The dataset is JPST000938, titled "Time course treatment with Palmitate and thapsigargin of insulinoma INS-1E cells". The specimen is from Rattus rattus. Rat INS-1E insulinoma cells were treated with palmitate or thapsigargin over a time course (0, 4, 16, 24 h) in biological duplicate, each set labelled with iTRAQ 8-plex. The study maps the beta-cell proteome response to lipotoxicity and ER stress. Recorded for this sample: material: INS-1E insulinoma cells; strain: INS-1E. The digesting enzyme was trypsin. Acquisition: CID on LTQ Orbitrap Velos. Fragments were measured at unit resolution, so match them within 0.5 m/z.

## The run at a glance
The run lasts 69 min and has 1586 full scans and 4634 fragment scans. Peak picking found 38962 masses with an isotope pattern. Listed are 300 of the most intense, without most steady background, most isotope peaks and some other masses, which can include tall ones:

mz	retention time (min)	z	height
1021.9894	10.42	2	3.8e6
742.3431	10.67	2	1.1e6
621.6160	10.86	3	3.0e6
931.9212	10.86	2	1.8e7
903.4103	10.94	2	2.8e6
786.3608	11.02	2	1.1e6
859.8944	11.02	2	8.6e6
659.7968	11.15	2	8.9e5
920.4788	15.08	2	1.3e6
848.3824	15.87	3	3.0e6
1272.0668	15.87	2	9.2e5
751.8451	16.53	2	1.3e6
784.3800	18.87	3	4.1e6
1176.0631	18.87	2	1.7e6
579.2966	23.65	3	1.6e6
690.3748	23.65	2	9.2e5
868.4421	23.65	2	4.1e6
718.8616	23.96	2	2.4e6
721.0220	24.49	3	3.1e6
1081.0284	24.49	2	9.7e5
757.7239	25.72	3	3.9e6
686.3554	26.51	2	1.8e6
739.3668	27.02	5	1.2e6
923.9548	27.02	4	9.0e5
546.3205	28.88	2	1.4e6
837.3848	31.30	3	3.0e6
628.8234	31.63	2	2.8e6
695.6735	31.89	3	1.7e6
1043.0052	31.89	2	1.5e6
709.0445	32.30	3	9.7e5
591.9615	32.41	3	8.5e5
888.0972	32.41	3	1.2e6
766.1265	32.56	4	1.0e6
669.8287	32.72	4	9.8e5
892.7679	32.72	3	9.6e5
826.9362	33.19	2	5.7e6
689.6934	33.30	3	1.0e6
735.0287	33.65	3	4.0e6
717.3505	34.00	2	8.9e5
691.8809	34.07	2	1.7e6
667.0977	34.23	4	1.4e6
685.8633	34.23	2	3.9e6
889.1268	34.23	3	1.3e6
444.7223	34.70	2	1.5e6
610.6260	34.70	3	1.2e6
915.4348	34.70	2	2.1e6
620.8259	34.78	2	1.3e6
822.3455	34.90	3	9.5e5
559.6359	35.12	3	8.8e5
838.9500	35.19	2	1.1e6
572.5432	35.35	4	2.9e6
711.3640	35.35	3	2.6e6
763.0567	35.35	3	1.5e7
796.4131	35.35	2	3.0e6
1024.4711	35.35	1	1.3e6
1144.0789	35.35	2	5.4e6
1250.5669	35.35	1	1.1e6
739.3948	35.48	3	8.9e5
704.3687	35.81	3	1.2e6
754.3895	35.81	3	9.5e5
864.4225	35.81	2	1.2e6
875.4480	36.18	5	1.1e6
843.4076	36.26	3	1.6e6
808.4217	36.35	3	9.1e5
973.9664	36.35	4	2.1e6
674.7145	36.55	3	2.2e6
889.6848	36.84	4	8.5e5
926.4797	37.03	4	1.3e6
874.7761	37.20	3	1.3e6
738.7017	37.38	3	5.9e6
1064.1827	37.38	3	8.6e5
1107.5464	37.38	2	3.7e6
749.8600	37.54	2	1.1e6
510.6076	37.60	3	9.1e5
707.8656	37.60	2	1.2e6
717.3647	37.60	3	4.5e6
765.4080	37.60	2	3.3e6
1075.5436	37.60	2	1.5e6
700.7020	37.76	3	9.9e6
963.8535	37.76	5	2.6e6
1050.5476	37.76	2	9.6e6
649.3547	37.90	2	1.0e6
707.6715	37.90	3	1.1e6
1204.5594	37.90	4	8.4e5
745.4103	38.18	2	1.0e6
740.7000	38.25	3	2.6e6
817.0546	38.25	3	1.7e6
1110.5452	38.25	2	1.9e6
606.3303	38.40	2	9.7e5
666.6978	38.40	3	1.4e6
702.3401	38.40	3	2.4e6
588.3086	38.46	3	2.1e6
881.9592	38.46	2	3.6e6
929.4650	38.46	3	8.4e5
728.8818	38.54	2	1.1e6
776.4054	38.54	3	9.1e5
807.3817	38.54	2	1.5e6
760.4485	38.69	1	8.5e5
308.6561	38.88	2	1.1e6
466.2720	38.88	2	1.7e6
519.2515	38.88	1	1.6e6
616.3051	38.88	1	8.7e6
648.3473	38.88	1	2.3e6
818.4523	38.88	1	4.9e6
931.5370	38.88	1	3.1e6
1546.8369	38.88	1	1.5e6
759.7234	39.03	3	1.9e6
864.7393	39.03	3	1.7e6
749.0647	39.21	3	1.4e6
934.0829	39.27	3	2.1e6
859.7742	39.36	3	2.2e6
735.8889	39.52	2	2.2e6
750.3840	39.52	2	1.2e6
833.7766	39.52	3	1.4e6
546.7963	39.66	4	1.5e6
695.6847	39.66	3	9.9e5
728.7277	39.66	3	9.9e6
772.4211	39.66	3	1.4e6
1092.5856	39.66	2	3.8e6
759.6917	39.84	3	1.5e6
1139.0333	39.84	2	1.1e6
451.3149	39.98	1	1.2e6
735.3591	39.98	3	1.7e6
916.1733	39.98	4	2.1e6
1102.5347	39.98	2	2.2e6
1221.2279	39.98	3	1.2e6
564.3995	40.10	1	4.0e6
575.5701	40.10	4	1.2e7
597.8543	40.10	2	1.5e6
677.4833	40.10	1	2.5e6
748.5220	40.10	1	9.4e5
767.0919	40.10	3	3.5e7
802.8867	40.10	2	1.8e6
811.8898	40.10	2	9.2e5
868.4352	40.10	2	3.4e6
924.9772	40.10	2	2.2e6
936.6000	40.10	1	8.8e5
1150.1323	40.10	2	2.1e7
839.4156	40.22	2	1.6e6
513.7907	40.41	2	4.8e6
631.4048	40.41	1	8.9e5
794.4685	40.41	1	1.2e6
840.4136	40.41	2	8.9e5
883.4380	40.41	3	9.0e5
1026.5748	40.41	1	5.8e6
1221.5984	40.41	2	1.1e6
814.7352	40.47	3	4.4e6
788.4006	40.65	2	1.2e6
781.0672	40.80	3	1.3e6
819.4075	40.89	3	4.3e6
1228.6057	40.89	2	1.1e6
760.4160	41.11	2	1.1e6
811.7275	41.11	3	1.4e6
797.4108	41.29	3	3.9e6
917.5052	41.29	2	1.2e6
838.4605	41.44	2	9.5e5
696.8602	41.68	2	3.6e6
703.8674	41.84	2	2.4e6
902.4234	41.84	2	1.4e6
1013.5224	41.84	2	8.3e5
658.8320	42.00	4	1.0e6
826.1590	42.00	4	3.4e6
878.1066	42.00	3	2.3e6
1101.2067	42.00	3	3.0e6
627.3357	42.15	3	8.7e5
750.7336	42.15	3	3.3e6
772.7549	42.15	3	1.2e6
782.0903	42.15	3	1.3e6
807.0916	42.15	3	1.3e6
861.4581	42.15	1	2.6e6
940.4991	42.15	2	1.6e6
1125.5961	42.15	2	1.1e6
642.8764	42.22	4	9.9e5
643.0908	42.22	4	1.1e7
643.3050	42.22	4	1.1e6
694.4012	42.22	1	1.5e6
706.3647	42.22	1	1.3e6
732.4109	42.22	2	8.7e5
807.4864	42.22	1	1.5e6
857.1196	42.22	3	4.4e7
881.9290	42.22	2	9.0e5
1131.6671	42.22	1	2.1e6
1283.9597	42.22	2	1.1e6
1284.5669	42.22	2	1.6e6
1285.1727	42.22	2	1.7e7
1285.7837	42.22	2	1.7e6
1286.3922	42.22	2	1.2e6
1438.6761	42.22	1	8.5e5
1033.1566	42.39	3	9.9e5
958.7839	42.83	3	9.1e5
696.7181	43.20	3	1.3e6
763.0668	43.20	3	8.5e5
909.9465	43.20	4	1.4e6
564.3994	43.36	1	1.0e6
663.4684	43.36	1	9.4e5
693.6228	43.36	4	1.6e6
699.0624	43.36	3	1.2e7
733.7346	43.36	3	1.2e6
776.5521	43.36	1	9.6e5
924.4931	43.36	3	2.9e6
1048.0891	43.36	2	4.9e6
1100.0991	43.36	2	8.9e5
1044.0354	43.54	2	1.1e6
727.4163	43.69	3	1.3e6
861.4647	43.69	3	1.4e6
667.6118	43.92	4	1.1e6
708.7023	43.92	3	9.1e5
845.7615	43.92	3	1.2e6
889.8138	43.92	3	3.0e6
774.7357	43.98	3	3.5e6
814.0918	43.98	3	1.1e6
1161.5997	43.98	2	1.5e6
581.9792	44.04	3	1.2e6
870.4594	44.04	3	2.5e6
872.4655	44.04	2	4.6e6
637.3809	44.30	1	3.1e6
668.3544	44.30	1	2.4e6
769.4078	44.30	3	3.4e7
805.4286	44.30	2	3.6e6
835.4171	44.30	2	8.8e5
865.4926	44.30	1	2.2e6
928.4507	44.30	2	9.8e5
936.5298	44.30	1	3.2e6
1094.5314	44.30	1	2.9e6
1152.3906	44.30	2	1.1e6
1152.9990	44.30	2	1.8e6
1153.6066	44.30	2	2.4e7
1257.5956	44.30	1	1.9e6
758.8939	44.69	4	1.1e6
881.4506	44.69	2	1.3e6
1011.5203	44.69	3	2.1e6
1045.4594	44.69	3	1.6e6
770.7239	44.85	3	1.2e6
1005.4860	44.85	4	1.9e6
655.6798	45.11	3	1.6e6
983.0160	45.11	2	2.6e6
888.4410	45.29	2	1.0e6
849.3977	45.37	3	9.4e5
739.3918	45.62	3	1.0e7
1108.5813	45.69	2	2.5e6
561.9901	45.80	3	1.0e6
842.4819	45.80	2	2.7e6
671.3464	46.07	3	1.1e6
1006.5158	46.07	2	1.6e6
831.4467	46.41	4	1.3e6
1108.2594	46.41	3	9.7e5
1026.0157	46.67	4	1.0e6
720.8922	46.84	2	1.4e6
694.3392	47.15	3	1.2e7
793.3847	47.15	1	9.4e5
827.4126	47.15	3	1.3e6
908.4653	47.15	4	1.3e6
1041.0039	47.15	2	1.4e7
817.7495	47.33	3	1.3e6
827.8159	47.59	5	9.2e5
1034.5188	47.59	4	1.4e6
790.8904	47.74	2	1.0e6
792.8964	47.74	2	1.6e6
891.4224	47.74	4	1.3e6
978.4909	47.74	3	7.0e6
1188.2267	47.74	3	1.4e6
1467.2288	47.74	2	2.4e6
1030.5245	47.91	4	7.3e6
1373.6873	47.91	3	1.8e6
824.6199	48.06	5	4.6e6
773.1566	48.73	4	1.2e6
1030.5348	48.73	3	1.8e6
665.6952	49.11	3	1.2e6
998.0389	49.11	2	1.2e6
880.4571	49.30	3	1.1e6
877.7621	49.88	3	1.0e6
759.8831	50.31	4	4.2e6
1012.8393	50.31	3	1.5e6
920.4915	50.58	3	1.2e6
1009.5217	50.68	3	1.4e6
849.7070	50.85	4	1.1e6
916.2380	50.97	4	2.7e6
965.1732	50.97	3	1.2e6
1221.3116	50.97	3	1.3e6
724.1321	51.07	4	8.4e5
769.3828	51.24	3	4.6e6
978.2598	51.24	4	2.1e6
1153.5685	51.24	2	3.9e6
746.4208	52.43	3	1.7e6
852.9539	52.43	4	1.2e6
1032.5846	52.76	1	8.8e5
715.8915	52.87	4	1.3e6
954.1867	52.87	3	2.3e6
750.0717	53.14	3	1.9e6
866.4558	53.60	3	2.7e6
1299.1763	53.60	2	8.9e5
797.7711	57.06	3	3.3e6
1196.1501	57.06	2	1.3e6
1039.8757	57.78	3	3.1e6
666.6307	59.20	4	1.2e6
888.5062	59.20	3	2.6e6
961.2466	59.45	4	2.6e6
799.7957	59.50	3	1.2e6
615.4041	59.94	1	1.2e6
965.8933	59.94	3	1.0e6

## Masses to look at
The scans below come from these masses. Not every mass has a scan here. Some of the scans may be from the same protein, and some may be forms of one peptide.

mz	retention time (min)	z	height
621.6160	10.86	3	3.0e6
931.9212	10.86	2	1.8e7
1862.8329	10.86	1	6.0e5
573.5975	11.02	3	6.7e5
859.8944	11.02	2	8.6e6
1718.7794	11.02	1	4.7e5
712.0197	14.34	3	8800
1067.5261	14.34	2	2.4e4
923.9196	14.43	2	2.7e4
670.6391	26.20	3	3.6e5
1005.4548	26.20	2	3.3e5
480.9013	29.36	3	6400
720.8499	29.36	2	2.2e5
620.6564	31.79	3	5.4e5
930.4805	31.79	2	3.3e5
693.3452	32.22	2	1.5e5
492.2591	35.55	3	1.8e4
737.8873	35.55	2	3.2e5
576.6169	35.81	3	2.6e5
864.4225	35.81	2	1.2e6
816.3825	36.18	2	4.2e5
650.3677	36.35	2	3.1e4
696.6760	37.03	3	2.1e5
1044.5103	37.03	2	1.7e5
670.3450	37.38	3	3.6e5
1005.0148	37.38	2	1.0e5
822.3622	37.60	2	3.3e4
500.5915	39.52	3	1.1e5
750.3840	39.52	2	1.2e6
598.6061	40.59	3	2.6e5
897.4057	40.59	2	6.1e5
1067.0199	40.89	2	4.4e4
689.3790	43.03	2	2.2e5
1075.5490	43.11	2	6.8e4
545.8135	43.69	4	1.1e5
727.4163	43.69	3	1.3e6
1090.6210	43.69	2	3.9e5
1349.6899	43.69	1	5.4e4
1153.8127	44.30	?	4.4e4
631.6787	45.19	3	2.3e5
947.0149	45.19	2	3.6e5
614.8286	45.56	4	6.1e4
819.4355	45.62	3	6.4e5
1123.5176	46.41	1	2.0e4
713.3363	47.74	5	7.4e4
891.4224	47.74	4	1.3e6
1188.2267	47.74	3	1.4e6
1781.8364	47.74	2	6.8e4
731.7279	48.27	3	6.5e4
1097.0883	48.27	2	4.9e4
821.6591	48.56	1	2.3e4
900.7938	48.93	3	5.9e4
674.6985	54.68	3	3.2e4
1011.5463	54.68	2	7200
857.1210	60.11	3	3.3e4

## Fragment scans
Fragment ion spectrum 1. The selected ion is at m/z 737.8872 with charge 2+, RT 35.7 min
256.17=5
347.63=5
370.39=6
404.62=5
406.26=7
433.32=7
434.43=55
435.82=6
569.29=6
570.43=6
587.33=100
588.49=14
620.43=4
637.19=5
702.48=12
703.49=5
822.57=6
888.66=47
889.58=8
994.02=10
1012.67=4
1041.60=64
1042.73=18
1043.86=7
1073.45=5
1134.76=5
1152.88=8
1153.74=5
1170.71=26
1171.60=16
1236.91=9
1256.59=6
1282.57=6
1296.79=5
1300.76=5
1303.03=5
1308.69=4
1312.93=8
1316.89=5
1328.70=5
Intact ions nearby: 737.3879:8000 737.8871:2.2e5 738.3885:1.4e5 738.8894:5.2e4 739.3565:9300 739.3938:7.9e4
Hits: {"(+304.21)-EPIEDLSPDR": 0.90}
Protein: Endoplasmic reticulum transmembrane helix translocase (Atp13a1, A6KAB6, Rattus norvegicus)
Fragment assignments: y5 (587.33), y9 (1041.60), b1 (434.43), b5 (888.66), y9 M+1 (1042.73), y5 M+1 (588.49), y6 (702.48), b5 M+1 (889.58), a1 (406.26), y3-NH3 (370.39), y5-H2O (569.29), b9 (1300.76), y6 M+1 (703.49)

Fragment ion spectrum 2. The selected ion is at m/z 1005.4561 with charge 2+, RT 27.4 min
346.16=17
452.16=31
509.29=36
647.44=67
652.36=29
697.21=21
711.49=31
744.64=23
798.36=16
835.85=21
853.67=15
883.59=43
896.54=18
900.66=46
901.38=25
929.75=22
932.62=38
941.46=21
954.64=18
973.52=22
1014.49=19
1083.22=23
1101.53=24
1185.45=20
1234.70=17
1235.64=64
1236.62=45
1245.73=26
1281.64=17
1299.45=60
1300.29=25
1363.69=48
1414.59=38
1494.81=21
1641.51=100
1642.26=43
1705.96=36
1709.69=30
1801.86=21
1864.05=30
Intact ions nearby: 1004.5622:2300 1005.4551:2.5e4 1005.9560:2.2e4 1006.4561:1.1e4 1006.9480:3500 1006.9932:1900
Hits: {"(+304.21)-FGSDSSESM(+15.99)DSGAGSIR": 0.99}
Protein: ATPase inhibitor, mitochondrial (Atp5if1, Q03344, Rattus norvegicus)
Fragment assignments: y7 (647.44), y13 (1299.45), b10 (1363.69), y14 (1414.59), b2 (509.29), b4 (711.49), b1 (452.16), y13 M+1 (1300.29), b8 (1101.53), b7 (1014.49), y13-H2O (1281.64), b5 (798.36)

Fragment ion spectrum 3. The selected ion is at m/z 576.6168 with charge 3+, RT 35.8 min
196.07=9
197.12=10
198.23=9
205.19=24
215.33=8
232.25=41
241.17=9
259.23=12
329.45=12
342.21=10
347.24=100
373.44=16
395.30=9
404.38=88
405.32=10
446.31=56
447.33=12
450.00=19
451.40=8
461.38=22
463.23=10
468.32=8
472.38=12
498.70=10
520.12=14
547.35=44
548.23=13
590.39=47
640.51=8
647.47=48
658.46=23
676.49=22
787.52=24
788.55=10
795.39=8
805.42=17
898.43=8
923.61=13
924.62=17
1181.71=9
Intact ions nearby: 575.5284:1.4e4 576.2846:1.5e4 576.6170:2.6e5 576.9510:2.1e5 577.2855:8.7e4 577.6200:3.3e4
Hits: {"(+304.21)-VGEGFEEETVDGR": 0.99}
Protein: Cellular retinoic acid-binding protein 1 (Crabp1, P62966, Rattus norvegicus)
Fragment assignments: y3 (347.24), b1 (404.38), y4 (446.31), b4 (647.47), b3 (590.39), y5 (547.35), y2 (232.25), b2 (461.38), y6 (676.49), y7 (805.42), b6 (923.61), y5 M+1 (548.23), y4 M+1 (447.33), b1 M+1 (405.32), b8 (1181.71), y2-NH3 (215.33)

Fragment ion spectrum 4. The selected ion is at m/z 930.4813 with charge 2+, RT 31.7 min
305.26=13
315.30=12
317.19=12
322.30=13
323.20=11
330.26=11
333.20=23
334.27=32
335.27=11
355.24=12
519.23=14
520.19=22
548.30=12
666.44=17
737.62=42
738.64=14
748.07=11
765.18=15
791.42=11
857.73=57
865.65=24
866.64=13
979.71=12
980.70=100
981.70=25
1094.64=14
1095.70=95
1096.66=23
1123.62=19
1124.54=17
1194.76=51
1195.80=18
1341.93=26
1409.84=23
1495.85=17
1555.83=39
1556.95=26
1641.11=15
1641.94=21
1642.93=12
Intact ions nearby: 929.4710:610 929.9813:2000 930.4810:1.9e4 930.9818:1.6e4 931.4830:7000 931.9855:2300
Hits: {"(+304.21)-K(+304.21)QN(+0.98)DVFGEADQ": 0.90, "(+304.21)-K(+304.21)Q(+0.98)NDVFGEADQ": 0.10}
Protein: Rab GDP dissociation inhibitor alpha (Gdi1, P50398, Rattus norvegicus)
Fragment assignments for the leading candidate: b3 (980.70), b4 (1095.70), b10++ (857.73), b5 (1194.76), b1 (737.62), b6 (1341.93), b3 M+1 (981.70), b2 (865.65), y3 (333.20), b4 M+1 (1096.66), y10 (1123.62), b5 M+1 (1195.80), y10 M+1 (1124.54), y6 (666.44), b1 M+1 (738.64), y5 (519.23), b2 M+1 (866.64), y3-H2O (315.30)

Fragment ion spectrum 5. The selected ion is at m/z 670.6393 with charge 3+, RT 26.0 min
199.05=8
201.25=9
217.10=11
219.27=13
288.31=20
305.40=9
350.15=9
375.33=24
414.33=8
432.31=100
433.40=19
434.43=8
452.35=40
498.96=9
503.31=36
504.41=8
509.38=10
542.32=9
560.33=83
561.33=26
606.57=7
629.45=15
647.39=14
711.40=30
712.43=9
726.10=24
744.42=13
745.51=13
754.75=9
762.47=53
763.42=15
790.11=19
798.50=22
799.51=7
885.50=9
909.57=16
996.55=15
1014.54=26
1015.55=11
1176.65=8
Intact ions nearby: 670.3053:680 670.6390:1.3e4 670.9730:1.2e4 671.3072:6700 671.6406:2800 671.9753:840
The same neutral mass as scan 2, at another charge. The peaks in common include that scan's b1, b2, b4, b5, b7 and y7.
Hits: {"(+304.21)-FGSDSSESM(+15.99)DSGAGSIR": 0.99}
Protein: ATPase inhibitor, mitochondrial (Atp5if1, Q03344, Rattus norvegicus)
Fragment assignments: y4 (432.31), y6 (560.33), y8 (762.47), b1 (452.35), y5 (503.31), b4 (711.40), y6 M+1 (561.33), b7 (1014.54), b11++ (726.10), y3 (375.33), b5 (798.50), y2 (288.31), b13++ (790.11), y4 M+1 (433.40), y9 or b16-H2O++ (909.57), y10 (996.55), y8 M+1 (763.42), y7-H2O (629.45), y7 (647.39), b12-H2O++ or y8-NH3 (745.51), y8-H2O (744.42), b7 M+1 (1015.55), b2 (509.38), b6 (885.50), y10++ (498.96), b12++ (754.75), b4 M+1 (712.43), b8-H2O++ or y6-H2O (542.32), y4-H2O (414.33), y5 M+1 (504.41), b5 M+1 (799.51)

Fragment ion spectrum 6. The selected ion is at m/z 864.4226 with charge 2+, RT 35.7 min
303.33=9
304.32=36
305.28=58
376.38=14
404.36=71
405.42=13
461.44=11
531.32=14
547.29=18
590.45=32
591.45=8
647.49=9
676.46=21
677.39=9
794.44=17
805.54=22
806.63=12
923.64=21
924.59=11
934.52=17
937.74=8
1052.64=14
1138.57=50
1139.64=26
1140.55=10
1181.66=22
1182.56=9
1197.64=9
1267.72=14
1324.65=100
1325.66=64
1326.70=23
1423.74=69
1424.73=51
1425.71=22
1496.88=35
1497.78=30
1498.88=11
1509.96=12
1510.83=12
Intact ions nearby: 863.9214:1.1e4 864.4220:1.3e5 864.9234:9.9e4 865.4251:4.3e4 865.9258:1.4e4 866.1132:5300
The same neutral mass as scan 3, in a different charge state and at about the same time. Shared peaks include scan 3's b2, b3, b4, b6, b8, y5, y6 and y7.
Hits: {"(+304.21)-VGEGFEEETVDGR": 0.99}
Protein: Cellular retinoic acid-binding protein 1 (Crabp1, P62966, Rattus norvegicus)
Fragment assignments: y12 (1324.65), b1 (404.36), y12 M+1 (1325.66), y10 (1138.57), b11 (1496.88), b3 (590.45), b11 M+1 (1497.78), y10 M+1 (1139.64), y7 (805.54), b8 (1181.66), b6 (923.64), y6 (676.46), y5 (547.29), y8 (934.52), b5 (794.44), b7 (1052.64), a1 (376.38), y11 (1267.72), b1 M+1 (405.42), y7 M+1 (806.63), b6 M+1 (924.59), b2 (461.44), b8 M+1 (1182.56), b4 (647.49), y6 M+1 (677.39), b3 M+1 (591.45)

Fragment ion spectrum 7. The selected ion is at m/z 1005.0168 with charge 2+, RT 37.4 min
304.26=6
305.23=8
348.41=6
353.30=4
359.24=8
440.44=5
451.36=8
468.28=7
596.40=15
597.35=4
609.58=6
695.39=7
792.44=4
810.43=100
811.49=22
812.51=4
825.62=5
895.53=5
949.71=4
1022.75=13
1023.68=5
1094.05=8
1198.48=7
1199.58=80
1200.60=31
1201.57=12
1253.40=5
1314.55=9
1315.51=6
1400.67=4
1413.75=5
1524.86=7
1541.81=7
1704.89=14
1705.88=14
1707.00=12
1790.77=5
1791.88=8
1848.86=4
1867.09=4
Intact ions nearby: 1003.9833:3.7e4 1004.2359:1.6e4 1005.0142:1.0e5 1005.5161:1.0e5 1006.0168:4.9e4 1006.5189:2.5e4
Hits: {"(+304.21)-YQVDPDAC(+57.02)FSAK(+304.21)": 0.99}
Protein: Non-selective voltage-gated ion channel VDAC1 (Vdac1, Q9Z2L0, Rattus norvegicus)
Fragment assignments: b4 (810.43), y8 (1199.58), y8 M+1 (1200.60), b4 M+1 (811.49), b2 (596.40), y9 (1314.55), y1 (451.36), b3 (695.39), y11 (1541.81), y11-NH3 (1524.86), b1 (468.28), y9 M+1 (1315.51), y3 (609.58), y10 (1413.75), a1 (440.44), b2 M+1 (597.35), b9 (1400.67), b4-H2O (792.44)

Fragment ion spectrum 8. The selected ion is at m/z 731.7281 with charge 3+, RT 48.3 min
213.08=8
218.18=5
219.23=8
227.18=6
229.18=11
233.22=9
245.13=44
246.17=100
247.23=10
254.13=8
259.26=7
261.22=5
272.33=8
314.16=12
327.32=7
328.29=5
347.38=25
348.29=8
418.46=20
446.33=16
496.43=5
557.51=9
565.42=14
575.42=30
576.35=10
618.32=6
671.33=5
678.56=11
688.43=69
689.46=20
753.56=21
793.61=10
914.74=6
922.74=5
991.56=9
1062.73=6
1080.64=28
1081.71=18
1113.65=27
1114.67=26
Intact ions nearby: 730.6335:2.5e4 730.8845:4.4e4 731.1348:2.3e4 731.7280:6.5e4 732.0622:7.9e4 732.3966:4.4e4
Hits: {"(+304.21)-IFLDESAPDNVLEVTAR": 0.99}
Protein: E3 ubiquitin-protein ligase (Hectd1, D3ZLS5, Rattus norvegicus)
Fragment assignments: y2 (246.17), y6 (688.43), y5 (575.42), b7 (1080.64), y10 (1113.65), y3 (347.38), b11++ (753.56), b1 (418.46), y6 M+1 (689.46), b7 M+1 (1081.71), y4 (446.33), b2 (565.42), y2-NH3 (229.18), b3 (678.56), y5 M+1 (576.35), b4 (793.61), y10++ (557.51), b6-H2O (991.56), b7-H2O (1062.73), y6-NH3 (671.33), b5 (922.74)

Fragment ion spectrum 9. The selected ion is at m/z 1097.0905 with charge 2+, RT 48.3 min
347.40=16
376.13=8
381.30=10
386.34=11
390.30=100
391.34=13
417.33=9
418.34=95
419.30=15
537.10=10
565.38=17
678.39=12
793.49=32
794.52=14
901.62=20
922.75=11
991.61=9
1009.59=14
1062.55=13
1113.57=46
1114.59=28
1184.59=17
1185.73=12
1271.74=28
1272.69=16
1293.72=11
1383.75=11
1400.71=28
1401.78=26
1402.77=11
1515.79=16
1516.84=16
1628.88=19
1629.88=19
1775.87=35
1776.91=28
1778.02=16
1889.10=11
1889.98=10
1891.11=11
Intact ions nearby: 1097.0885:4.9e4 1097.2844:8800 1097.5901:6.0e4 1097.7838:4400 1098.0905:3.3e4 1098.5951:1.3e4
Same neutral mass as scan 8, in a different charge state and at about the same time. Recurring here: scan 8's b1, b2, b3, b4, b5, y3 and y10.
Hits: {"(+304.21)-IFLDESAPDNVLEVTAR": 0.99}
Protein: E3 ubiquitin-protein ligase (Hectd1, D3ZLS5, Rattus norvegicus)
Fragment assignments: a1 (390.30), b1 (418.34), y10 (1113.57), y16 (1775.87), b4 (793.49), y10 M+1 (1114.59), y16 M+1 (1776.91), y13 (1400.71), y12 (1271.74), y13 M+1 (1401.78), y8 (901.62), y15 (1628.88), y15 M+1 (1629.88), b2 (565.38), y11 (1184.59), y12 M+1 (1272.69), y14 M+1 (1516.84), y3 (347.40), y14 (1515.79), b1 M+1 (419.30), b4 M+1 (794.52), b6 (1009.59), b7-H2O (1062.55), b3 (678.39), y11 M+1 (1185.73), y13-NH3 (1383.75), b5 (922.75), b6-H2O (991.61)

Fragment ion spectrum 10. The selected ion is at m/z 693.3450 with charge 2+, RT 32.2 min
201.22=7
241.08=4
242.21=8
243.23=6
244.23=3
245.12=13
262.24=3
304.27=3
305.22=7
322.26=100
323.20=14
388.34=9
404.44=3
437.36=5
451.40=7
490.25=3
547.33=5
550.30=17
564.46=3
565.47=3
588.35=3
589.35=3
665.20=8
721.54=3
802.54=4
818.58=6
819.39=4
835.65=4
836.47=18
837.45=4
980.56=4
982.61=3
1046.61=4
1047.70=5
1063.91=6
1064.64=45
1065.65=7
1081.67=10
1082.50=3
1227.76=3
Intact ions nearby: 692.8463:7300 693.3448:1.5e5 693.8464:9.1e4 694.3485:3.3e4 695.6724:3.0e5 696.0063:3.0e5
Hits: {"(+304.21)-TGEEDIDFR": 0.99}
Protein: Radial spoke head 1 homolog (Rsph1, A0A9K3Y812, Rattus norvegicus)
Fragment assignments: y2 (322.26), b7 (1064.64), b5 (836.47), y4 (550.30), b7 M+1 (1065.65), y2-NH3 (305.22), b5-H2O (818.58), y3 (437.36), b5 M+1 (837.45), b5-H2O M+1 (819.39), y8 (980.56), b7-H2O (1046.61), y2-H2O (304.27), a3 (564.46), b4 (721.54)

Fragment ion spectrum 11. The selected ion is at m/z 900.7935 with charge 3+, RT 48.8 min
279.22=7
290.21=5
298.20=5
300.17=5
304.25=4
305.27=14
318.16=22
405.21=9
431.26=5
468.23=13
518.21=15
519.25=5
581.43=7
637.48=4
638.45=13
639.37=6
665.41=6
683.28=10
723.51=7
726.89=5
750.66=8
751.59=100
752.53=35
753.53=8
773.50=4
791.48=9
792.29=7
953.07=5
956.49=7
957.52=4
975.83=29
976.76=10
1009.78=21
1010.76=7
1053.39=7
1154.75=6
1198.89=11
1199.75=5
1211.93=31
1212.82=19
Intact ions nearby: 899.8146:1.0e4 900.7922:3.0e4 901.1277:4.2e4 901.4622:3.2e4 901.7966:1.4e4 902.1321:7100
Hits: {"(+304.21)-YLGIPGDK(+304.21)EYC(+57.02)ISSDDLF": 0.99}
Protein: Thioredoxin reductase 1, cytoplasmic (Txnrd1, O89049, Rattus norvegicus)
Fragment assignments: b4 (751.59), b4 M+1 (752.53), b16++ (1211.93), y14++ (975.83), b12++ (1009.78), b1 (468.23), b3 (638.45), y6 (683.28), b9++ (791.48), b13++ (1053.39), y8 (956.49), y2 (279.22), b2 (581.43), a4 (723.51), y6-H2O (665.41), b3 M+1 (639.37), b11++ (953.07), y8 M+1 (957.52)

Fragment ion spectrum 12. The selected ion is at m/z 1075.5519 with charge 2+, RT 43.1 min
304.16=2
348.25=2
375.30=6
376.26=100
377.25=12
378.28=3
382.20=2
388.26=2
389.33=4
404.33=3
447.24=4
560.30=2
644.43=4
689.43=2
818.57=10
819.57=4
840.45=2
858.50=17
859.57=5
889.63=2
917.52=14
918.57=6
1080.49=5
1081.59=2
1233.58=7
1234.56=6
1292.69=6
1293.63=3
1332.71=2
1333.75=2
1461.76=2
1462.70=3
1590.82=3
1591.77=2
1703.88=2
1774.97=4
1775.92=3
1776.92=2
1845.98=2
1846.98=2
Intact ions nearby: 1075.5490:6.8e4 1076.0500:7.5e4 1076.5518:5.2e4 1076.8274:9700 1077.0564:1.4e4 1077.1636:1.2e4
Hits: {"(+304.21)-AALEEVYPDLTPEENR": 0.98}
Protein: 5'-3' exoribonuclease (Xrn2, A6K799, Rattus norvegicus)
Fragment assignments: b1 (376.26), y7 (858.50), b6 (917.52), b1 M+1 (377.25), b5 (818.57), y10 (1233.58), b6 M+1 (918.57), b9 (1292.69), y10 M+1 (1234.56), y7 M+1 (859.57), b7 (1080.49), y15 (1774.97), b2 (447.24), b5 M+1 (819.57), y5 (644.43), y15 M+1 (1775.92), y13 (1590.82), b9 M+1 (1293.63), b4 (689.43), y14 (1703.88), b7 M+1 (1081.59), a6 (889.63), y11 (1332.71), y7-H2O (840.45), y11 M+1 (1333.75), y13 M+1 (1591.77), a1 (348.25), b3 (560.30), y12 (1461.76)

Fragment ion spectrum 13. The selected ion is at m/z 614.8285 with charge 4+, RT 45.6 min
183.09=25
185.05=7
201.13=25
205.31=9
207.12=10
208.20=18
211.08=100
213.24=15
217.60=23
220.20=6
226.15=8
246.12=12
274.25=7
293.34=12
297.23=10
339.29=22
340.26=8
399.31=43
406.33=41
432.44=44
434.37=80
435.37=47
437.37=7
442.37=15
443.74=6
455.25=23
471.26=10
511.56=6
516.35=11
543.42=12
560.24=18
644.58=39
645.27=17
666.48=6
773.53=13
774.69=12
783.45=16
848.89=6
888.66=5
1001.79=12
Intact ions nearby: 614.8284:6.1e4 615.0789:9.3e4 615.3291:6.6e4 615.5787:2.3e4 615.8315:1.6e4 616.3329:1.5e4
Hits: {"(+304.21)-EPIEDLSPDRVLDLQADAR": 0.90}
Protein: Endoplasmic reticulum transmembrane helix translocase (Atp13a1, A6KAB6, Rattus norvegicus)
Fragment assignments: b1 (434.37), y4 (432.44), a1 (406.33), b3 (644.58), y5 (560.24), b4 (773.53), b6 (1001.79), y5-NH3 (543.42), y2 (246.12), b5 (888.66)

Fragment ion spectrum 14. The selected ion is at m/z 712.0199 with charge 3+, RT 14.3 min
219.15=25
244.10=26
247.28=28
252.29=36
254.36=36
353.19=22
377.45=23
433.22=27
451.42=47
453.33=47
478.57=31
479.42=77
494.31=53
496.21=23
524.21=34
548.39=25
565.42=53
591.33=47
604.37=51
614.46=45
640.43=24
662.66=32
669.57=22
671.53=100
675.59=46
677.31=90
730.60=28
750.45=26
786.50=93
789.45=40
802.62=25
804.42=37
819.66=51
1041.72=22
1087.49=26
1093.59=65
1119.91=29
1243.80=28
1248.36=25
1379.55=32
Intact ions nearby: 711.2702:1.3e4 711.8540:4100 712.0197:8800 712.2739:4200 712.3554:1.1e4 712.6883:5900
Hits: {"(+304.21)-GGDGATQSDPASDGYK(+304.21)": 0.99}
Protein: Microtubule-associated protein 7 (Map7, F1MA82, Rattus norvegicus)
Fragment assignments: y3 (671.53), y4 (786.50), b9 (1093.59), y1 (451.42), b4 (591.33), y2 (614.46), y9 (1243.80), y7 (1041.72)

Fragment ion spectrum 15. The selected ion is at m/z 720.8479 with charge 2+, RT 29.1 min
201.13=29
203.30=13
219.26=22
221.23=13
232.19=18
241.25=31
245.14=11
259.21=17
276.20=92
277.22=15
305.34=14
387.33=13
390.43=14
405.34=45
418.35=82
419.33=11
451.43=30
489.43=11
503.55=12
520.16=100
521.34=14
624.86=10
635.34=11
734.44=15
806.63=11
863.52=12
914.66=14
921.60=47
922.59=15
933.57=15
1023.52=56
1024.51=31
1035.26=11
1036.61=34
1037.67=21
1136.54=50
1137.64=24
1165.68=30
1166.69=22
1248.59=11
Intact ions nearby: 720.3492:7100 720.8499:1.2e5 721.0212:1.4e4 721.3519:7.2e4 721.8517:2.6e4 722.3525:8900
Hits: {"(+304.21)-IC(+57.02)EVDDETR": 0.99}
Protein: Deoxynucleoside triphosphate triphosphohydrolase SAMHD1 (Samhd1, D3Z898, Rattus norvegicus)
Fragment assignments: y4 (520.16), y2 (276.20), b1 (418.35), y8 (1023.52), b5 (921.60), y3 (405.34), b6 (1036.61), y8 M+1 (1024.51), b7 (1165.68), b7 M+1 (1166.69), b6 M+1 (1037.67), y2-NH3 (259.21), y6 (734.44), b5 M+1 (922.59), y4 M+1 (521.34), a1 (390.43), y3-H2O (387.33), y7 (863.52), b1 M+1 (419.33), b8-H2O (1248.59), b4 (806.63), y5 (635.34)

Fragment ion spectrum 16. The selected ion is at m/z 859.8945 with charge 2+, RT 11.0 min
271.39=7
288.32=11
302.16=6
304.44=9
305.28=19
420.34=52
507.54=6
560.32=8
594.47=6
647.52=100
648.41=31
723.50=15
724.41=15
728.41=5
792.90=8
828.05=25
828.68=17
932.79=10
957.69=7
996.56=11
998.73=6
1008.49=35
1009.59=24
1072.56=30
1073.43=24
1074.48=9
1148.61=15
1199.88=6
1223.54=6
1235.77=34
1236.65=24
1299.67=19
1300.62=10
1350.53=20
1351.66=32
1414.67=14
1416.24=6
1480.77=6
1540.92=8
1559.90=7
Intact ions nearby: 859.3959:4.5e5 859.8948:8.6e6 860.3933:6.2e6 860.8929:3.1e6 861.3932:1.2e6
Compared with scan 5, this peptide measures about 291.12 Da lighter. Shared peaks include that scan's y2, y6, y7 and y10. Moved by the same mass: scan 5's b4 to 420.34 (b1 here), b5 to 507.54 (b2 here), b6 to 594.47 (b3 here), b7 to 723.50 (b4 here).
Hits: {"(+304.21)-DSSESM(+15.99)DSGAGSIR": 0.99}
Protein: ATPase inhibitor, mitochondrial (Atp5if1, Q03344, Rattus norvegicus)
Fragment assignments: y7 (647.52), b1 (420.34), y7 M+1 (648.41), b7 (1072.56), b7 M+1 (1073.43), y13 (1299.67), b4 (723.50), b12-NH3 (1414.67), y2 (288.32), y10 (996.56), y13 M+1 (1300.62), y6 (560.32), b6 (957.69), y2-NH3 (271.39), b2 (507.54), b3 (594.47)

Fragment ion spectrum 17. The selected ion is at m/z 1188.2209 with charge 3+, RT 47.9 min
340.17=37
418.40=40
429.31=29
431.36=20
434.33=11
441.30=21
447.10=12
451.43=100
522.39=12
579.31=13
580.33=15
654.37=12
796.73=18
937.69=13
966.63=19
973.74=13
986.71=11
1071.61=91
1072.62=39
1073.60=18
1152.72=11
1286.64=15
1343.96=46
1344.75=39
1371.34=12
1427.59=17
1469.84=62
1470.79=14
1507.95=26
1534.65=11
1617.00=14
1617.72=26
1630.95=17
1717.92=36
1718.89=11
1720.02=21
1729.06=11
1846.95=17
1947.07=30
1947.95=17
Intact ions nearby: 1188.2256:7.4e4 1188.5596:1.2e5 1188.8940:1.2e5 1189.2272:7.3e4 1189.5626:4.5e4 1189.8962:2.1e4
Hits: {"(+304.21)-C(+57.02)DYDNVPTTVFTPLEYGC(+57.02)C(+57.02)GLSEEK(+304.21)": 0.90}
Protein: Thioredoxin reductase 1, cytoplasmic (Txnrd1, O89049, Rattus norvegicus)
Fragment assignments: y1 (451.43), b6 (1071.61), b10 (1469.84), b6 M+1 (1072.62), b12 (1717.92), y14 (1947.07), y6 (966.63), y4 (796.73), b22++ (1427.59), y14 M+1 (1947.95), y8 (1286.64), b2 (580.33), b11 (1617.00), b10 M+1 (1470.79), b12 M+1 (1718.89), y1-NH3 (434.33)

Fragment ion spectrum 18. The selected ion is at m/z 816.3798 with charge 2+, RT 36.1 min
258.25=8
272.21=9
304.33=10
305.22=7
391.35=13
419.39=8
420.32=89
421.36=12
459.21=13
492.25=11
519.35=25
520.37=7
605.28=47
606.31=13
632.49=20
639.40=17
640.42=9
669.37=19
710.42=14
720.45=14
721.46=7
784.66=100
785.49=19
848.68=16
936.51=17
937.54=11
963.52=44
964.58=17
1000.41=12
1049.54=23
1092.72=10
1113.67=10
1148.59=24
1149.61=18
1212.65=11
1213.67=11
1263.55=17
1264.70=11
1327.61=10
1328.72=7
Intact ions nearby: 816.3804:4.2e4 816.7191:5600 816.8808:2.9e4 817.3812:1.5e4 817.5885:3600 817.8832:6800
Hits: {"(+304.21)-DVLSEDEW(+31.99)M(+15.99)R": 0.90}
Protein: Secretogranin-2 (Scg2, P10362, Rattus norvegicus)
Fragment assignments: b1 (420.32), b6 (963.52), b2 (519.35), b3 (632.49), y4 (669.37), b6 M+1 (964.58), b5 (848.68), y7 (1000.41), b1 M+1 (421.36), y9 (1212.65), b7 (1092.72), y8 (1113.67), b2 M+1 (520.37)

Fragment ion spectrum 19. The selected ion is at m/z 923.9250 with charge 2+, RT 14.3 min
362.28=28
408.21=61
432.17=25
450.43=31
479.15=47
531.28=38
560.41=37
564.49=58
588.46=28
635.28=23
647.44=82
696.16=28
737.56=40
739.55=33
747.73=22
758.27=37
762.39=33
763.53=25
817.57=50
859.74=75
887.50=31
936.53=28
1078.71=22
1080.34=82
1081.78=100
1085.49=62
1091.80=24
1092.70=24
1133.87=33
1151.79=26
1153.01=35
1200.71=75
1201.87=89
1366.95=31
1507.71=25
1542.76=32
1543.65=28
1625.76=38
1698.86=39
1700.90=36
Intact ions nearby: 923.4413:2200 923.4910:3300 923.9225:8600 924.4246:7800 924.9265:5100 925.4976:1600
Relative to scan 16, this peptide measures about 128.06 Da heavier. The peaks in common include that scan's y6 and y7. Moved by the same mass: that scan's b6 to 1085.49 (b8 here), b7 to 1200.71 (b9 here).
Hits: {"(+304.21)-GSDSSESMDSGAGSIR": 0.85}
Protein: ATPase inhibitor, mitochondrial (Atp5if1, Q03344, Rattus norvegicus)
Fragment assignments: y7 (647.44), b9 (1200.71), b8 (1085.49), b3 (564.49), y6 (560.41), y8 (762.39), b7-H2O (936.53), b1 (362.28), y4 (432.17)

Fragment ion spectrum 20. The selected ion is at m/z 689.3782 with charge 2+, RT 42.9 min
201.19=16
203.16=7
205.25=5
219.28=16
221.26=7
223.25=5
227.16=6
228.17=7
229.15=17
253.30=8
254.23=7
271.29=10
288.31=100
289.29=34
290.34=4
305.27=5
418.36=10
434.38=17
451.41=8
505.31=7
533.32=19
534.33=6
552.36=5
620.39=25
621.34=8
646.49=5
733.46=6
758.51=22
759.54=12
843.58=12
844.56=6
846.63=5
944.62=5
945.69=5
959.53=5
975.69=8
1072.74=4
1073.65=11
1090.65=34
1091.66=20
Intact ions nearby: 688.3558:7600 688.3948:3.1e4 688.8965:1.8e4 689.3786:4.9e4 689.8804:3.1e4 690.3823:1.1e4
Hits: {"(+304.21)-EADLLEDIR": 0.99}
Protein: F-BAR and double SH3 domains protein 1 (Fchsd1, A6J3E2, Rattus norvegicus)
Fragment assignments: y2 (288.31), b7 (1090.65), b3 (620.39), y6 (758.51), b7 M+1 (1091.66), b1 (434.38), y6 M+1 (759.54), b7-NH3 (1073.65), y2-NH3 (271.29), b6 (975.69), b3 M+1 (621.34), b2 (505.31), b4 (733.46), y8 (944.62), b5 (846.63), b7-H2O (1072.74)

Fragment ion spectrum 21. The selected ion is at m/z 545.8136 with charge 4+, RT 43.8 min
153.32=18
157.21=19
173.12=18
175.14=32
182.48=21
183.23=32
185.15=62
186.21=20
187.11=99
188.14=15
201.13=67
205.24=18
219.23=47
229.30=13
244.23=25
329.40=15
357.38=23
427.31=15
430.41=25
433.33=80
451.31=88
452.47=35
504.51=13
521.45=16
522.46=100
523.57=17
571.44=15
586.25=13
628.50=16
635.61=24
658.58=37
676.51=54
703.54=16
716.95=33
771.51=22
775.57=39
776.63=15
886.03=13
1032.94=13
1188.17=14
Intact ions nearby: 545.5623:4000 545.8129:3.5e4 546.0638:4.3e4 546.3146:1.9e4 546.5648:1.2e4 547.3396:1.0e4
Hits: {"(+304.21)-QDQVLDVSGADILAK(+304.21)": 0.90}
Protein: Monoacylglycerol lipase ABHD6 (Abhd6, Q5XI64, Rattus norvegicus)
Fragment assignments: y2 (522.46), y1 (451.31), b1 (433.33), b3 (676.51), b4 (775.57), y1 M+1 (452.47), b11++ (716.95), y3 (635.61), y2 M+1 (523.57), y11++ (703.54), b4 M+1 (776.63), y2-H2O (504.51)

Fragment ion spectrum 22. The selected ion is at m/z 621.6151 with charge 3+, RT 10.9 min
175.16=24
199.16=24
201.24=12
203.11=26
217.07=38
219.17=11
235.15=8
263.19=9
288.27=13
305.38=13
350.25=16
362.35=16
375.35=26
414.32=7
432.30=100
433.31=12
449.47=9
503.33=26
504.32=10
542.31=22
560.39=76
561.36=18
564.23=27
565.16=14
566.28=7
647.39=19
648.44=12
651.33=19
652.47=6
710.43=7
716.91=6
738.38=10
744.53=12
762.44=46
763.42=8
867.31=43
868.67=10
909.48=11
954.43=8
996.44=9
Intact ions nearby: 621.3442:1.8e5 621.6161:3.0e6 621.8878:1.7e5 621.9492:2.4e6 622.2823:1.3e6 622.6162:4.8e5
Compared with scan 19, the neutral mass is about 15.99 Da heavier. The peaks in common include scan 19's b1, b3, y4, y6, y7 and y8.
Hits: {"(+304.21)-GSDSSESM(+15.99)DSGAGSIR": 0.99}
Protein: ATPase inhibitor, mitochondrial (Atp5if1, Q03344, Rattus norvegicus)
Fragment assignments: y4 (432.30), y6 (560.39), y8 (762.44), b6 (867.31), y4++ (217.07), b3 (564.23), y3 (375.35), y5 (503.33), y1 (175.16), y6-H2O or b8-H2O++ (542.31), y7 (647.39), b4 (651.33), y6 M+1 (561.36), b1 (362.35), y2 (288.27), y4 M+1 (433.31), y9 (909.48), b5 (738.38), y5 M+1 (504.32), y10 (996.44), y8 M+1 (763.42), b7 (954.43), y4-H2O (414.32), a5 (710.43)

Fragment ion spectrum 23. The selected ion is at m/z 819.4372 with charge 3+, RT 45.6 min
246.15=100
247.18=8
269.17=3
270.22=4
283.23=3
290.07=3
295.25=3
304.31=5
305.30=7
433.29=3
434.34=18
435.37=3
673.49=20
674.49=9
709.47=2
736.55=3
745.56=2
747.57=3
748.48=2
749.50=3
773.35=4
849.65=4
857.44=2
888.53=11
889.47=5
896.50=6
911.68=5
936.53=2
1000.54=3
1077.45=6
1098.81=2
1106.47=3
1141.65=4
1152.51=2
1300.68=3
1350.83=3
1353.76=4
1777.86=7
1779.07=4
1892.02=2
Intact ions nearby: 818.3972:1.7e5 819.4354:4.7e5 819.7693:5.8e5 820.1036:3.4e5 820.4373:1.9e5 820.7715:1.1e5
Same neutral mass as scan 13, at another charge and at about the same time. Shared peaks include that scan's b1, b4, b5 and y2.
Hits: {"(+304.21)-EPIEDLSPDRVLDLQADAR": 0.90}
Protein: Endoplasmic reticulum transmembrane helix translocase (Atp13a1, A6KAB6, Rattus norvegicus)
Fragment assignments: y2 (246.15), y6 (673.49), b1 (434.34), b5 (888.53), y6 M+1 (674.49), b5 M+1 (889.47), b18++ (1141.65), b4 (773.35), y12-H2O (1350.83), y9 (1000.54), b9 (1300.68), b1 M+1 (435.37), a4 (745.56)

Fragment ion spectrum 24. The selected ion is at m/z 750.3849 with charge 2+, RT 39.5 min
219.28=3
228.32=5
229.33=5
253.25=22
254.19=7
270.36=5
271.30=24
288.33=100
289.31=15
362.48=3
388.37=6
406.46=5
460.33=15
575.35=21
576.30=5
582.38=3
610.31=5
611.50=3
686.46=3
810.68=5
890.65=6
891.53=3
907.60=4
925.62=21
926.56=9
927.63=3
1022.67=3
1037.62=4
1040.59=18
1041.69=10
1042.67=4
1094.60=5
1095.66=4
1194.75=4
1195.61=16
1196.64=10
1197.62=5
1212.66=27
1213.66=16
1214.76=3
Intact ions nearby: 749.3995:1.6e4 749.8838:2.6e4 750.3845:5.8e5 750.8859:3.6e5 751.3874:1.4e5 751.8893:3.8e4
Hits: {"(+304.21)-TGFSLDN(+0.98)GDLR": 0.99}
Protein: NSFL1 cofactor p47 (Nsfl1c, O35987, Rattus norvegicus)
Fragment assignments: y2 (288.33), b9 (1212.66), y2-NH3 (271.30), b6 (925.62), y5 (575.35), b7 (1040.59), b9 M+1 (1213.66), b9-NH3 (1195.61), y4 (460.33), b7 M+1 (1041.69), b9-NH3 M+1 (1196.64), b6 M+1 (926.56), y8 (890.65), b5 (810.68), y10 (1094.60), y2-H2O (270.36), y5 M+1 (576.30), b3 (610.31), b1 (406.46), b9-H2O (1194.75), b6-H2O (907.60), y10 M+1 (1095.66), y9 (1037.62), y8 M+1 (891.53), b3 M+1 (611.50), b7-H2O (1022.67), a3 (582.38)

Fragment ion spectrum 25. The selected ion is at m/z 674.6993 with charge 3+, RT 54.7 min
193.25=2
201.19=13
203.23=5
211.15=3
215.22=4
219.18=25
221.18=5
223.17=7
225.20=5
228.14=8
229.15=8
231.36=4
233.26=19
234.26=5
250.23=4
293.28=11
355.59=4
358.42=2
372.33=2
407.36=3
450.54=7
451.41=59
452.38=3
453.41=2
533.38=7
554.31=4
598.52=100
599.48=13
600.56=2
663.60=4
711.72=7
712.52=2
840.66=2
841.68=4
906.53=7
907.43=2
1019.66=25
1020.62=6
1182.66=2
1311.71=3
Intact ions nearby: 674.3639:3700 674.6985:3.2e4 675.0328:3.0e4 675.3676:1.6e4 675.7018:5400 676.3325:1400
Hits: {"(+304.21)-DLEEDLYELFK(+304.21)": 0.99}
Protein: Phosphatidylinositol 4-kinase type 2-alpha (Pi4k2a, Q99M64, Rattus norvegicus)
Fragment assignments: y2 (598.52), y1 (451.41), b6 (1019.66), y2 M+1 (599.48), b2 (533.38), b5 (906.53), b6 M+1 (1020.62), y1 M+1 (452.38), b8 (1311.71), b5 M+1 (907.43), b7 (1182.66), y4 (840.66)

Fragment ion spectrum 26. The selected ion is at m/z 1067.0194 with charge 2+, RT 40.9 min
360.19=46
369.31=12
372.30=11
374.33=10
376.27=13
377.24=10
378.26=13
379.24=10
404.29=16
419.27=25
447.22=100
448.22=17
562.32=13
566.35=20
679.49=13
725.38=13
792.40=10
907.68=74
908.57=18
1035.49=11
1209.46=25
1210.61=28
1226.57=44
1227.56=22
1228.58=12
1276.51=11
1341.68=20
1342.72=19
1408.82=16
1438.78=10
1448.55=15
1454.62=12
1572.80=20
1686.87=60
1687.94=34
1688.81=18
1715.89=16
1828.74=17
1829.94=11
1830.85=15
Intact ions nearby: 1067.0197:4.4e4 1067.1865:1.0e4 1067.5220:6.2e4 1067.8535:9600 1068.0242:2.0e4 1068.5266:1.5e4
Hits: no peptide assigned

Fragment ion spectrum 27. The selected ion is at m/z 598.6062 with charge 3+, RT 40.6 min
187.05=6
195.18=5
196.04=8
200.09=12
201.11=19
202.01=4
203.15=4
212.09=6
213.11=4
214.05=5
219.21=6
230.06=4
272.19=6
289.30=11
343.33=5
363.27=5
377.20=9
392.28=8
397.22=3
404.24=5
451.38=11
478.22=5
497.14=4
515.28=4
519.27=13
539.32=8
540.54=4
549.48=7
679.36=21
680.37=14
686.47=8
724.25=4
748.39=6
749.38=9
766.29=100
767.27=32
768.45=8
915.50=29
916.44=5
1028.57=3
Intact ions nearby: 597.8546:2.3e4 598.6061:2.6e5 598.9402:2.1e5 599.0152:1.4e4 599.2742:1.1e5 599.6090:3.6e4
Hits: {"(+304.21)-SFFDNISC(+57.02)DDNR": 0.99}
Protein: LSM14A mRNA processing body assembly factor (Lsm14a, A0A0G2JUK2, Rattus norvegicus)
Fragment assignments: y6 (766.29), y6 M+1 (767.27), b5 (915.50), y5 (679.36), y4 (519.27), y2 (289.30), y6-NH3 (749.38), b1 (392.28), b3 (686.47), b2 (539.32), b7-H2O++ (549.48), y2-NH3 (272.19), y6-H2O (748.39), b5 M+1 (916.44), y3 (404.24), b6 (1028.57)

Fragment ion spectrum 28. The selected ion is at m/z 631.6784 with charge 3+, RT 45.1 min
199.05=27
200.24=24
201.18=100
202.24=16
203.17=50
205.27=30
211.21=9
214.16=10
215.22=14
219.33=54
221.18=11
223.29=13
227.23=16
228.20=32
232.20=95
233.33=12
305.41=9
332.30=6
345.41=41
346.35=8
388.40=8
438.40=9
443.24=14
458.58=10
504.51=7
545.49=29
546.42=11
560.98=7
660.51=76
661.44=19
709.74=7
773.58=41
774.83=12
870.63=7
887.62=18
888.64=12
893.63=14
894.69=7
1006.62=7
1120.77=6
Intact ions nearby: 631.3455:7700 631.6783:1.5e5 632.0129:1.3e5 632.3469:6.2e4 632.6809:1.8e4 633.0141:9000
Hits: {"(+42.01)-SDSEK(+304.21)LNLDSIIGR": 0.99}
Protein: Serine/threonine-protein phosphatase PP1-alpha catalytic subunit (Ppp1ca, P62138, Rattus norvegicus)
Fragment assignments: y2 (232.20), y6 (660.51), y7 (773.58), y3 (345.41), y5 (545.49), y6 M+1 (661.44), y8 (887.62), b2-H2O (227.23), y2-NH3 (215.22), b5 (893.63), b4-H2O (443.24), y8 M+1 (888.64), y5 M+1 (546.42), y4 (458.58), y2-H2O (214.16), b6 (1006.62), b5 M+1 (894.69), y8-NH3 (870.63), b7++ (560.98), b3 (332.30), b7 (1120.77)

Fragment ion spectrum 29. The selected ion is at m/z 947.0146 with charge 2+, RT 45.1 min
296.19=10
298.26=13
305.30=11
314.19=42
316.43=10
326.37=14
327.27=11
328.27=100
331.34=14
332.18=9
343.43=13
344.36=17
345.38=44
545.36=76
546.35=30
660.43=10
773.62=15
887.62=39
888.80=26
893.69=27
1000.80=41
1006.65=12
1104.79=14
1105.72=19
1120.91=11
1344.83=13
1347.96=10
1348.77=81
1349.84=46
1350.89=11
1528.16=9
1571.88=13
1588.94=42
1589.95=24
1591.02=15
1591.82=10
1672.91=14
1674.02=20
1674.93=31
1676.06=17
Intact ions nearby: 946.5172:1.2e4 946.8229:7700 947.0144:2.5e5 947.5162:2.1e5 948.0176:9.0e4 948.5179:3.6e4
Same neutral mass as scan 28, in a different charge state and at about the same time. Shared peaks include scan 28's b5, b6, b7, y3, y5, y6, y7 and y8.
Hits: {"(+42.01)-SDSEK(+304.21)LNLDSIIGR": 0.99}
Protein: Serine/threonine-protein phosphatase PP1-alpha catalytic subunit (Ppp1ca, P62138, Rattus norvegicus)
Fragment assignments: y3-NH3 (328.27), b9 (1348.77), y5 (545.36), b9 M+1 (1349.84), y3 (345.38), b3-H2O (314.19), y9 (1000.80), y8 (887.62), y5 M+1 (546.35), b5 (893.69), y8 M+1 (888.80), y7 (773.62), b6 (1006.65), b7 (1120.91), y6 (660.43)

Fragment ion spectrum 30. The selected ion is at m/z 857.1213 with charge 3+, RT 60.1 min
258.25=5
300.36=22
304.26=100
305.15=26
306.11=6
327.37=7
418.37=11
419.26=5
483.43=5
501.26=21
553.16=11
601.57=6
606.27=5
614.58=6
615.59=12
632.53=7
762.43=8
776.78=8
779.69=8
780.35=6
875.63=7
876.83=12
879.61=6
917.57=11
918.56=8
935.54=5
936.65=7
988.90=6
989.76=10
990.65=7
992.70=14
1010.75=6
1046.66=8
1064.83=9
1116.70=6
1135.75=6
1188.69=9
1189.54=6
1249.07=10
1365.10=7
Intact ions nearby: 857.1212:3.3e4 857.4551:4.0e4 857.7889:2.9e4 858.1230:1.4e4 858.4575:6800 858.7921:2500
Hits: {"(+304.21)-ISDGVVLFIDAAEGVM(+15.99)LNTER": 0.99}
Protein: 116 kDa U5 small nuclear ribonucleoprotein component (Eftud2, F1LM66, Rattus norvegicus)
Fragment assignments: y2 (304.26), y5-NH3 (615.59), b1 (418.37), y8-H2O (917.57), b9 (1249.07), y9 (1064.83), b5 (776.78), y9-H2O (1046.66), y6 (779.69), y5 (632.53), b6 (875.63), b7 (988.90), y5-H2O (614.58), y8 (935.54)

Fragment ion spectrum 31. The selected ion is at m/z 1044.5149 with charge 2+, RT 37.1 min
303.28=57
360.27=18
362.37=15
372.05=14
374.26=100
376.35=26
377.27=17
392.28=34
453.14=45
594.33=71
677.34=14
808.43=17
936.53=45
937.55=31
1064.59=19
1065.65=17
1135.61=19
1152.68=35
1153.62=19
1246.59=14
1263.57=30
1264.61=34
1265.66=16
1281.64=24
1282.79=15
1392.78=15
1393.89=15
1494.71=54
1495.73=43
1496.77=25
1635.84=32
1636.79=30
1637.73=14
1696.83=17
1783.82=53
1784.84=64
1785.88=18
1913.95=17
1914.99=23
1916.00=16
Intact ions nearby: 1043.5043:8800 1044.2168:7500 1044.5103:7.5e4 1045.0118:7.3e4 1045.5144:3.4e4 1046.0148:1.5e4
Hits: {"(+304.21)-SSDTLQQSLQQDYDR": 0.99}
Protein: Lysine-rich nucleolar protein 1 (Knop1, A0A8I6AUQ0, Rattus norvegicus)
Fragment assignments: b3 (594.33), y12 (1494.71), b6 (936.53), y3 (453.14), y12 M+1 (1495.73), y9 (1152.68), b9 (1264.61), b1 (392.28), b12 (1635.84), y10-NH3 (1263.57), b12 M+1 (1636.79), b14 M+1 (1914.99), y9-NH3 (1135.61), y9 M+1 (1153.62), b7 (1064.59), b14 (1913.95), y14 (1696.83), b5 (808.43), b9 M+1 (1265.66), y11 (1393.89), b10 (1392.78), b9-H2O (1246.59), b4-H2O (677.34)

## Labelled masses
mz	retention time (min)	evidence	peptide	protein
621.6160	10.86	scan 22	(+304.21)-GSDSSESM(+15.99)DSGAGSIR	Atp5if1
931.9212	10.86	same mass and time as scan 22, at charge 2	(+304.21)-GSDSSESM(+15.99)DSGAGSIR	Atp5if1
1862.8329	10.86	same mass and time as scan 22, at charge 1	(+304.21)-GSDSSESM(+15.99)DSGAGSIR	Atp5if1
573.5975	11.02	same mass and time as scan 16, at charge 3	(+304.21)-DSSESM(+15.99)DSGAGSIR	Atp5if1
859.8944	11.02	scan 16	(+304.21)-DSSESM(+15.99)DSGAGSIR	Atp5if1
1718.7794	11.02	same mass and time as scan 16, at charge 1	(+304.21)-DSSESM(+15.99)DSGAGSIR	Atp5if1
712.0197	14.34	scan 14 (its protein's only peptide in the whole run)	(+304.21)-GGDGATQSDPASDGYK(+304.21)	Map7 (rests on one peptide)
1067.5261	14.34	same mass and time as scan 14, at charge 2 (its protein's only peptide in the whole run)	(+304.21)-GGDGATQSDPASDGYK(+304.21)	Map7 (rests on one peptide)
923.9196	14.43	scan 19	(+304.21)-GSDSSESMDSGAGSIR	Atp5if1
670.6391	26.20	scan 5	(+304.21)-FGSDSSESM(+15.99)DSGAGSIR	Atp5if1
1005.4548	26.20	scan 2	(+304.21)-FGSDSSESM(+15.99)DSGAGSIR	Atp5if1
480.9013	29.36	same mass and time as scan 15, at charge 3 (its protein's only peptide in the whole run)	(+304.21)-IC(+57.02)EVDDETR	Samhd1 (rests on one peptide)
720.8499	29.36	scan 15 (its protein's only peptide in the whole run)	(+304.21)-IC(+57.02)EVDDETR	Samhd1 (rests on one peptide)
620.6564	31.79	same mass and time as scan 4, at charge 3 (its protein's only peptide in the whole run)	(+304.21)-K(+304.21)QN(+0.98)DVFGEADQ (site uncertain)	Gdi1 (rests on one peptide)
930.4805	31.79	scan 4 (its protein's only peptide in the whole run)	(+304.21)-K(+304.21)QN(+0.98)DVFGEADQ (site uncertain)	Gdi1 (rests on one peptide)
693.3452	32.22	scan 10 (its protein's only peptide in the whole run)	(+304.21)-TGEEDIDFR	Rsph1 (rests on one peptide)
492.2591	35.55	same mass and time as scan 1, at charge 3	(+304.21)-EPIEDLSPDR	Atp13a1
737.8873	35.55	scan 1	(+304.21)-EPIEDLSPDR	Atp13a1
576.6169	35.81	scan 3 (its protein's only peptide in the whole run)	(+304.21)-VGEGFEEETVDGR	Crabp1 (rests on one peptide)
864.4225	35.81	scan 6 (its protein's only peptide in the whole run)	(+304.21)-VGEGFEEETVDGR	Crabp1 (rests on one peptide)
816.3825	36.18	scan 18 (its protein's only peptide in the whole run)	(+304.21)-DVLSEDEW(+31.99)M(+15.99)R	Scg2 (rests on one peptide)
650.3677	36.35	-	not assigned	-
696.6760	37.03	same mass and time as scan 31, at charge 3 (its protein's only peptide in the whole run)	(+304.21)-SSDTLQQSLQQDYDR	Knop1 (rests on one peptide)
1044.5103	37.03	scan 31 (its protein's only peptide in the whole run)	(+304.21)-SSDTLQQSLQQDYDR	Knop1 (rests on one peptide)
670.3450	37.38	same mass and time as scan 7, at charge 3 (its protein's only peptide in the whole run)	(+304.21)-YQVDPDAC(+57.02)FSAK(+304.21)	Vdac1 (rests on one peptide)
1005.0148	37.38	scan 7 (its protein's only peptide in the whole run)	(+304.21)-YQVDPDAC(+57.02)FSAK(+304.21)	Vdac1 (rests on one peptide)
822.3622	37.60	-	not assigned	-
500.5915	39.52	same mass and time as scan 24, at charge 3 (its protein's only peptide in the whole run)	(+304.21)-TGFSLDN(+0.98)GDLR	Nsfl1c (rests on one peptide)
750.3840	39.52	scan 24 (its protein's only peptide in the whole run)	(+304.21)-TGFSLDN(+0.98)GDLR	Nsfl1c (rests on one peptide)
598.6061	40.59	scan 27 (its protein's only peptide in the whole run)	(+304.21)-SFFDNISC(+57.02)DDNR	Lsm14a (rests on one peptide)
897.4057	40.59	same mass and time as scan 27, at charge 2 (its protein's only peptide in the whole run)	(+304.21)-SFFDNISC(+57.02)DDNR	Lsm14a (rests on one peptide)
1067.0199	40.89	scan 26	not assigned	-
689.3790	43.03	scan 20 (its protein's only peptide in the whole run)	(+304.21)-EADLLEDIR	Fchsd1 (rests on one peptide)
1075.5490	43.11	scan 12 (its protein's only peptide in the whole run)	(+304.21)-AALEEVYPDLTPEENR	Xrn2 (rests on one peptide)
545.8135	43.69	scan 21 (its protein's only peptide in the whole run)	(+304.21)-QDQVLDVSGADILAK(+304.21)	Abhd6 (rests on one peptide)
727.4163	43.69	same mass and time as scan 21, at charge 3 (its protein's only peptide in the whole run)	(+304.21)-QDQVLDVSGADILAK(+304.21)	Abhd6 (rests on one peptide)
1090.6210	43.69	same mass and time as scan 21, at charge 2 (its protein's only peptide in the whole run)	(+304.21)-QDQVLDVSGADILAK(+304.21)	Abhd6 (rests on one peptide)
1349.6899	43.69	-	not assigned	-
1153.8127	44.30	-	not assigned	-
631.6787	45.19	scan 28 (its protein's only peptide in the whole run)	(+42.01)-SDSEK(+304.21)LNLDSIIGR	Ppp1ca (rests on one peptide)
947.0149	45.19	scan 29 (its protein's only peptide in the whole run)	(+42.01)-SDSEK(+304.21)LNLDSIIGR	Ppp1ca (rests on one peptide)
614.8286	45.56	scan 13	(+304.21)-EPIEDLSPDRVLDLQADAR	Atp13a1
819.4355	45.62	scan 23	(+304.21)-EPIEDLSPDRVLDLQADAR	Atp13a1
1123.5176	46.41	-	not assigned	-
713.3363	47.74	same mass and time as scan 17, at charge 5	(+304.21)-C(+57.02)DYDNVPTTVFTPLEYGC(+57.02)C(+57.02)GLSEEK(+304.21)	Txnrd1
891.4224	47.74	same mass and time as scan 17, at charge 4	(+304.21)-C(+57.02)DYDNVPTTVFTPLEYGC(+57.02)C(+57.02)GLSEEK(+304.21)	Txnrd1
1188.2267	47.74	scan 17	(+304.21)-C(+57.02)DYDNVPTTVFTPLEYGC(+57.02)C(+57.02)GLSEEK(+304.21)	Txnrd1
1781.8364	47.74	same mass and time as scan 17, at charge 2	(+304.21)-C(+57.02)DYDNVPTTVFTPLEYGC(+57.02)C(+57.02)GLSEEK(+304.21)	Txnrd1
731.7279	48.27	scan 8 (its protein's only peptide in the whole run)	(+304.21)-IFLDESAPDNVLEVTAR	Hectd1 (rests on one peptide)
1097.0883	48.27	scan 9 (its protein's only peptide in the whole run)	(+304.21)-IFLDESAPDNVLEVTAR	Hectd1 (rests on one peptide)
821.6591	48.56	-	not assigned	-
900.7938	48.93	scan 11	(+304.21)-YLGIPGDK(+304.21)EYC(+57.02)ISSDDLF	Txnrd1
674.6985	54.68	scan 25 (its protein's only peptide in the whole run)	(+304.21)-DLEEDLYELFK(+304.21)	Pi4k2a (rests on one peptide)
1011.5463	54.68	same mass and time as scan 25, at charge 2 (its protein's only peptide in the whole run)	(+304.21)-DLEEDLYELFK(+304.21)	Pi4k2a (rests on one peptide)
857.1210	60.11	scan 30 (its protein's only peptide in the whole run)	(+304.21)-ISDGVVLFIDAAEGVM(+15.99)LNTER	Eftud2 (rests on one peptide)

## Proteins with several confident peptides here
- Scans 1, 13 and 23: 2 peptides of Endoplasmic reticulum transmembrane helix translocase (Atp13a1, A6KAB6, Rattus norvegicus). These scans cover residues 356-374 of its 1197 residues.
- Scans 2, 5, 16, 19 and 22: 3 peptides of ATPase inhibitor, mitochondrial (Atp5if1, Q03344, Rattus norvegicus). These scans cover residues 25-41 of its 107 residues.
- Scans 11 and 17: 2 peptides of Thioredoxin reductase 1, cytoplasmic (Txnrd1, O89049, Rattus norvegicus). These scans cover residues 167-184 and 365-389 of its 499 residues.